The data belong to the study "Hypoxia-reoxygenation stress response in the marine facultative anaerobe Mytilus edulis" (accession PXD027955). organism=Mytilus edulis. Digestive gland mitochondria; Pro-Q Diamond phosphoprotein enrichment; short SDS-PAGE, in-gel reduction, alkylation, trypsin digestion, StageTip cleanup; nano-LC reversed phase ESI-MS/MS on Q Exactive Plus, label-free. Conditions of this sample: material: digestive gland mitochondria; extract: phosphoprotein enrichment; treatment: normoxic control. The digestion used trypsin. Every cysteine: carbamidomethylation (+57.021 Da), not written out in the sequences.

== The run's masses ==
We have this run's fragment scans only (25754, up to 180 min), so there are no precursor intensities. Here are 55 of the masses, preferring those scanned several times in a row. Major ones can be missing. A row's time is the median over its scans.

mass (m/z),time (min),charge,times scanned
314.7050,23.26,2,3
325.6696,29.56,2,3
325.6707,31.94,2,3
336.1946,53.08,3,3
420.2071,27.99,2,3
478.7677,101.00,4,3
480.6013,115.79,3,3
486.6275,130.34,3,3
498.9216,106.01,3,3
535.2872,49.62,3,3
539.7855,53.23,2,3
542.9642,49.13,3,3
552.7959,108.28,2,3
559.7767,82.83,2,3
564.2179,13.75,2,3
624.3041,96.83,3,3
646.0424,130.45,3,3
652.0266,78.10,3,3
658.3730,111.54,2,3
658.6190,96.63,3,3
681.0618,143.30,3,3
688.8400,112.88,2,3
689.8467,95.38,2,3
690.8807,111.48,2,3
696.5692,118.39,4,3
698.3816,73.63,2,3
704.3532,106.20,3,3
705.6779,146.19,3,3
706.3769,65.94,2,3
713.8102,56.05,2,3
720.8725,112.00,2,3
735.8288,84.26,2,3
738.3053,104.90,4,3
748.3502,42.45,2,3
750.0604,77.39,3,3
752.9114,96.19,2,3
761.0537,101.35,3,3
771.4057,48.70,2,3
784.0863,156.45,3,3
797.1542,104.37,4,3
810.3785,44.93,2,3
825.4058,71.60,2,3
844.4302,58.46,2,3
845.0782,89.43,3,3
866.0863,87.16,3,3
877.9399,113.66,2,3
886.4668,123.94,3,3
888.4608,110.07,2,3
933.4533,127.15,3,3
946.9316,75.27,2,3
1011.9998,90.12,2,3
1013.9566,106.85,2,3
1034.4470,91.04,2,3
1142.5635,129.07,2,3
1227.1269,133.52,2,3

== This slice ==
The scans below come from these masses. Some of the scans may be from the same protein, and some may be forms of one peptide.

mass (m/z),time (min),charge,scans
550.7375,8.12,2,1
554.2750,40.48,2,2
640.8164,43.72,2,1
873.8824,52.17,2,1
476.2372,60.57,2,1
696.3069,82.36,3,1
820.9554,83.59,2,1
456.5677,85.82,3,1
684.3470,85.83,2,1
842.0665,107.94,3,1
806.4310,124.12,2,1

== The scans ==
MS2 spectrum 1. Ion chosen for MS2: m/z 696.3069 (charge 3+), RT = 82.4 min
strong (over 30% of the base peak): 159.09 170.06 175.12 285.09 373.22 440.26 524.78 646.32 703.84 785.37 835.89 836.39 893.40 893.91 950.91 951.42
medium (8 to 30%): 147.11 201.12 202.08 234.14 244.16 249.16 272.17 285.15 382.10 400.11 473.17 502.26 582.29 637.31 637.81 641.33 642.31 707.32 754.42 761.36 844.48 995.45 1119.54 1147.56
Sequence: WDDTYDQDNYLREPTR
Confidence: 99%
Lower-ranked matches: none in contention
Source protein: GPR158/179 extracellular domain-containing protein (MEDL_55765, A0A8S3UBG0)
Ions assigned: immonium W = 159.09, y1 = 175.12, y3 = 373.22, y4 = 502.26, y8^2 = 524.78, y9^2 = 582.29, y10-H2O^2 = 637.31, y10-NH3^2 = 637.81, y5-NH3 = 641.33, y10^2 = 646.32, y11^2 = 703.84, y6-NH3 = 754.42, y12^2 = 785.37, y13^2 = 835.89, y13^2 13C = 836.39, y14^2 = 893.40, y14^2 13C = 893.91, y15^2 = 950.91, y15^2 13C = 951.42

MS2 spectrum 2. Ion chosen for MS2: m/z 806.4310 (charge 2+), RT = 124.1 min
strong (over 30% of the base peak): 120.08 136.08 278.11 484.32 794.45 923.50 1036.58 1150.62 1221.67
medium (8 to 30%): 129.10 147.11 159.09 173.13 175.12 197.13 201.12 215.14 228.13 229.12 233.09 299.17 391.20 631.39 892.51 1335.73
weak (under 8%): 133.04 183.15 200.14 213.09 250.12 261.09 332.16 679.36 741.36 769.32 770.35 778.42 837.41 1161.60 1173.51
Sequence: YNLANIEYFPVLR
Confidence: 99%
Lower-ranked matches: none in contention
Source protein: SRCR domain-containing protein (MEDL_37371, A0A8S3T0M2)
Ions assigned: immonium F = 120.08, immonium Y = 136.08, y1 = 175.12, int. PV = 197.13, int. NL-CO = 200.14, int. NL = 228.13, a2 = 250.12, b2-NH3 = 261.09, b2 = 278.11, int. NLA = 299.17, b3 = 391.20, y4 = 484.32, y5 = 631.39, y6 = 794.45, y7 = 923.50, y8 = 1036.58, y9 = 1150.62, y10 = 1221.67

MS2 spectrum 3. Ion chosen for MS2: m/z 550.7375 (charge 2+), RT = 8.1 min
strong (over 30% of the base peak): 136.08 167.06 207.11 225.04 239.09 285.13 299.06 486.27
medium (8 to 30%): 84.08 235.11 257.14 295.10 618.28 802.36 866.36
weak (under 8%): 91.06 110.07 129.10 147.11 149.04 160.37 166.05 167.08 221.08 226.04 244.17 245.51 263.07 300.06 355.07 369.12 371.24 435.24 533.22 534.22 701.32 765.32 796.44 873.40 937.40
Sequence: YATM(ox)NNNEK
Confidence: 99%
Lower-ranked matches: none in contention
Source protein: SRCR domain-containing protein (MEDL_37371, A0A8S3T0M2)
Ions assigned: immonium K-NH3 = 84.08, y1-H2O = 129.10, immonium Y = 136.08, y1 = 147.11, a2 = 207.11, b2 = 235.11, y5 = 618.28, y6-CH4SO = 701.32, y6 = 765.32, y7-CH4SO = 802.36, y7 = 866.36, y8-CH4SO = 873.40, y8 = 937.40

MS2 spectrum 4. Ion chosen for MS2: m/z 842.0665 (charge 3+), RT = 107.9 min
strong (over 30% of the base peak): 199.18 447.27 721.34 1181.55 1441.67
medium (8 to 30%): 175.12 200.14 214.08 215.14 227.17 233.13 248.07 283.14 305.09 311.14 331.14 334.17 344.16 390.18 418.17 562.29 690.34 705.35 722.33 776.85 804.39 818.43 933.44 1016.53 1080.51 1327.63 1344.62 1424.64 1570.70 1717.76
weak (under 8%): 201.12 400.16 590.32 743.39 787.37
Sequence: ILSCGLYFEPYTFENQDGSKR
Confidence: 99%
Lower-ranked matches: none in contention
Source protein: GPR158/179 extracellular domain-containing protein (MEDL_55765, A0A8S3UBG0)
Ions assigned: y1 = 175.12, a2 = 199.18, int. LS = 201.12, b2 = 227.17, int. SC = 248.07, int. YF-CO = 283.14, int. SCG = 305.09, int. YF = 311.14, int. CGL = 331.14, int. GLY = 334.17, int. LSCG = 418.17, y4 = 447.27, y5 = 562.29, y12^2 = 721.34, y13-H2O^2 = 776.85, y7-NH3 = 787.37, y7 = 804.39, y8 = 933.44, y9 = 1080.51, y10 = 1181.55, y11 = 1344.62, y12-NH3 = 1424.64, y12 = 1441.67, y13 = 1570.70, y14 = 1717.76

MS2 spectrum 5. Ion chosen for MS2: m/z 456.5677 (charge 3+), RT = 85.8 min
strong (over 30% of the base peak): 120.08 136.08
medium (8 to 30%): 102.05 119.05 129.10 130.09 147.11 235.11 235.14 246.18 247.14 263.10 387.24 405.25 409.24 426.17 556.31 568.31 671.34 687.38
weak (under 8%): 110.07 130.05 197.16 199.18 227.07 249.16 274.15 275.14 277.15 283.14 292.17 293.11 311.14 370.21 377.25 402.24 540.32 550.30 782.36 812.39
Sequence: KYIYEDFYVK
Confidence: 99%
Lower-ranked matches: none in contention
Source protein: GPR158/179 extracellular domain-containing protein (MEDL_55765, A0A8S3UBG0)
Ions assigned: immonium E = 102.05, immonium F = 120.08, y1-H2O = 129.10, y1-NH3 = 130.09, immonium Y = 136.08, y1 = 147.11, int. DF-CO = 235.11, y2 = 246.18, int. YI-CO = 249.16, int. DF = 263.10, b2-H2O = 274.15, b2-NH3 = 275.14, int. YI = 277.15, int. FY-CO = 283.14, b2 = 292.17, int. YE = 293.11, int. FY = 311.14, a3 = 377.25, b3-H2O = 387.24, b3 = 405.25, y3 = 409.24, int. DFY = 426.17, a4 = 540.32, b4-H2O = 550.30, y4 = 556.31, b4 = 568.31, y5 = 671.34, y6-H2O = 782.36, b6 = 812.39

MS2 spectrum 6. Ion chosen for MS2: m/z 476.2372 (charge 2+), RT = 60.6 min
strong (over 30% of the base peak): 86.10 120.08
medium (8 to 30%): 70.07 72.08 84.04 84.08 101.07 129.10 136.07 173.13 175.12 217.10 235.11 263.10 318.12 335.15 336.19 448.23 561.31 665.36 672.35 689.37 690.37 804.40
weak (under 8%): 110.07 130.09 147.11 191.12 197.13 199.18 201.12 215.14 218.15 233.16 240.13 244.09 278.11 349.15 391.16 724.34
Sequence: FDQLICR
Confidence: 99%
Lower-ranked matches: none in contention
Source protein: GPR158/179 extracellular domain-containing protein (MEDL_55765, A0A8S3UBG0)
Ions assigned: immonium Q-NH3 = 84.04, immonium L/I = 86.10, immonium Q = 101.07, immonium F = 120.08, y1 = 175.12, a2 = 235.11, int. DQ = 244.09, b2 = 263.10, y2-NH3 = 318.12, y2 = 335.15, b3 = 391.16, y3 = 448.23, y4 = 561.31, y5-NH3 = 672.35, y5 = 689.37, y6 = 804.40

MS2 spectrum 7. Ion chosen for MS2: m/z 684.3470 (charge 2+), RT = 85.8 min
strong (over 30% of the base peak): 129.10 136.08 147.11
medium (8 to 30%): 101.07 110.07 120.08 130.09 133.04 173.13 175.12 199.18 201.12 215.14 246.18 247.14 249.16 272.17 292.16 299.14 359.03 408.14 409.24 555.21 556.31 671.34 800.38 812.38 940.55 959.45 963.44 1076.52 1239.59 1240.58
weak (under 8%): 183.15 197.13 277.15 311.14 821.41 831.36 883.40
The same neutral mass as scan 5, in a different charge state and at about the same time. Recurring here: that scan's b2, b6, y1, y2, y3, y4 and y5.
Sequence: KYIYEDFYVK
Confidence: 99%
Lower-ranked matches: none in contention
Source protein: GPR158/179 extracellular domain-containing protein (MEDL_55765, A0A8S3UBG0)
Ions assigned: immonium F = 120.08, y1-H2O = 129.10, y1-NH3 = 130.09, immonium Y = 136.08, y1 = 147.11, y2 = 246.18, int. YI-CO = 249.16, int. YI = 277.15, b2 = 292.16, int. FY = 311.14, int. YED = 408.14, y3 = 409.24, int. YEDF = 555.21, y4 = 556.31, y5 = 671.34, y6 = 800.38, b6 = 812.38, b7 = 959.45, y7 = 963.44, y8 = 1076.52, y9 = 1239.59

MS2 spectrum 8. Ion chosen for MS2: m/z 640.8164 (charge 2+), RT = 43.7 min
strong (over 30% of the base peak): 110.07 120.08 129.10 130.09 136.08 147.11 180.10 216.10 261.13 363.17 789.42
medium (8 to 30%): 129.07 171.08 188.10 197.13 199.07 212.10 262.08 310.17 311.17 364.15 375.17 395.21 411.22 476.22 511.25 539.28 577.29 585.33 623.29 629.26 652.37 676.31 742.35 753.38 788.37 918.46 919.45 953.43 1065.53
Sequence: TNFEHLQTYK
Confidence: 99%
Lower-ranked matches: none in contention
Source protein: GPR158/179 extracellular domain-containing protein (MEDL_55765, A0A8S3UBG0)
Ions assigned: immonium H = 110.07, immonium F = 120.08, y1-H2O = 129.10, y1-NH3 = 130.09, immonium Y = 136.08, y1 = 147.11, a2 = 188.10, b2-NH3 = 199.07, b2 = 216.10, y2 = 310.17, b3 = 363.17, y6^2 = 395.21, y3 = 411.22, y4 = 539.28, b5 = 629.26, y5 = 652.37, b6 = 742.35, y6 = 789.42, y7 = 918.46, b8-H2O = 953.43, y8 = 1065.53

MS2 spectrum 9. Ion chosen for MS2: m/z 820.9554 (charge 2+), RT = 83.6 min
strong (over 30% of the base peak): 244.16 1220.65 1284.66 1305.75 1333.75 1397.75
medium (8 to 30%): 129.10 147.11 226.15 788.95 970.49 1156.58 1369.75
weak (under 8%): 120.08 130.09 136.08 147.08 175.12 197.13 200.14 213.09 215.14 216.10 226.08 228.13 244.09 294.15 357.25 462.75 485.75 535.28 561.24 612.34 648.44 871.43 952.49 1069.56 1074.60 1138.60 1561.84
Sequence: EM(ox)LLRPDVVSQIPK
Confidence: 99%
Lower-ranked matches: none in contention
Source protein: GPR158/179 extracellular domain-containing protein (MEDL_55765, A0A8S3UBG0)
Ions assigned: y1-H2O = 129.10, y1-NH3 = 130.09, y1 = 147.11, b2-CH4SO = 213.09, int. SQ = 216.10, y2-H2O = 226.15, y2 = 244.16, y3 = 357.25, b8^2 = 485.75, b9^2 = 535.28, precursor-CH4SO^2 = 788.95, b7 = 871.43, b8-H2O = 952.49, b8 = 970.49, b9 = 1069.56, b10-H2O = 1138.60, b11-CH4SO = 1220.65, b11 = 1284.66, b12-CH4SO = 1333.75, a12 = 1369.75, b12 = 1397.75

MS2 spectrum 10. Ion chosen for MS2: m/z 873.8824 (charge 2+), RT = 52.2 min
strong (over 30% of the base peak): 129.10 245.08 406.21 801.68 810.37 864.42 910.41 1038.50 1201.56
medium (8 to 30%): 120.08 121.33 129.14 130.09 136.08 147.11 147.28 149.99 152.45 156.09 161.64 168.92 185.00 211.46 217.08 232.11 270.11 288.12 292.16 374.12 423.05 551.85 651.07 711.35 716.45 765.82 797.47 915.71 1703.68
Sequence: ATDEEYKNNFECVK
Confidence: 90%
Lower-ranked matches: none in contention
Source protein: GPR158/179 extracellular domain-containing protein (MEDL_55765, A0A8S3UBG0)
Ions assigned: immonium F = 120.08, y1-H2O = 129.10, y1-NH3 = 130.09, immonium Y = 136.08, y1 = 147.11, b3-H2O = 270.11, b3 = 288.12, int. DEE = 374.12, y3 = 406.21, y7 = 910.41, y8 = 1038.50, y9 = 1201.56

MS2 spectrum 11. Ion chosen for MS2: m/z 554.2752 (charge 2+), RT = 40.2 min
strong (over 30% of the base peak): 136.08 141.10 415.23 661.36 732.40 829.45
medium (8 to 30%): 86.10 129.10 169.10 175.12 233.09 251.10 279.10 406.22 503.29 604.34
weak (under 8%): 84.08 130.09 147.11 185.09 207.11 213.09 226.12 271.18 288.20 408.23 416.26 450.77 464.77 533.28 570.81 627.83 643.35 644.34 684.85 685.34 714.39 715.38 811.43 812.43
Sequence: YDPAGTSQIR
Confidence: 99%
Lower-ranked matches: none in contention
Source protein: GPR158/179 extracellular domain-containing protein (MEDL_55765, A0A8S3UBG0)
Ions assigned: immonium L/I = 86.10, immonium Y = 136.08, int. PA-CO = 141.10, int. PA = 169.10, y1 = 175.12, int. DP-CO = 185.09, int. DP = 213.09, int. PAG = 226.12, a2 = 251.10, y2-NH3 = 271.18, b2 = 279.10, y2 = 288.20, y8-H2O^2 = 406.22, y8^2 = 415.23, y3 = 416.26, y4 = 503.29, y5 = 604.34, y6-H2O = 643.35, y6-NH3 = 644.34, y6 = 661.36, y7-H2O = 714.39, y7 = 732.40, y8-H2O = 811.43, y8-NH3 = 812.43, y8 = 829.45

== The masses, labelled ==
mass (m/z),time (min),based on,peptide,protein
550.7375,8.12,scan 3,YATM(ox)NNNEK,SRCR domain-containing protein (A0A8S3T0M2)
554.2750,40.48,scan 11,YDPAGTSQIR,GPR158/179 extracellular domain-containing protein (A0A8S3UBG0)
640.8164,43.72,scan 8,TNFEHLQTYK,GPR158/179 extracellular domain-containing protein (A0A8S3UBG0)
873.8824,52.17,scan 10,ATDEEYKNNFECVK,GPR158/179 extracellular domain-containing protein (A0A8S3UBG0)
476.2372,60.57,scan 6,FDQLICR,GPR158/179 extracellular domain-containing protein (A0A8S3UBG0)
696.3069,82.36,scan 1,WDDTYDQDNYLREPTR,GPR158/179 extracellular domain-containing protein (A0A8S3UBG0)
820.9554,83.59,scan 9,EM(ox)LLRPDVVSQIPK,GPR158/179 extracellular domain-containing protein (A0A8S3UBG0)
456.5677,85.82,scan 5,KYIYEDFYVK,GPR158/179 extracellular domain-containing protein (A0A8S3UBG0)
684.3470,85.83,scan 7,KYIYEDFYVK,GPR158/179 extracellular domain-containing protein (A0A8S3UBG0)
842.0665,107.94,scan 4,ILSCGLYFEPYTFENQDGSKR,GPR158/179 extracellular domain-containing protein (A0A8S3UBG0)
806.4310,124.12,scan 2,YNLANIEYFPVLR,SRCR domain-containing protein (A0A8S3T0M2)

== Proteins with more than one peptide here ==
- Scans 1, 4, 5, 6, 7, 8, 9, 10 and 11: 8 peptides of GPR158/179 extracellular domain-containing protein (MEDL_55765, A0A8S3UBG0). These scans cover residues 28-41, 144-159, 369-382, 586-606, 631-640, 647-656, 663-672 and 817-823 of its 850 residues.
- Scans 2 and 3: 2 peptides of SRCR domain-containing protein (MEDL_37371, A0A8S3T0M2). These scans cover residues 794-806 and 1122-1130 of its 1239 residues.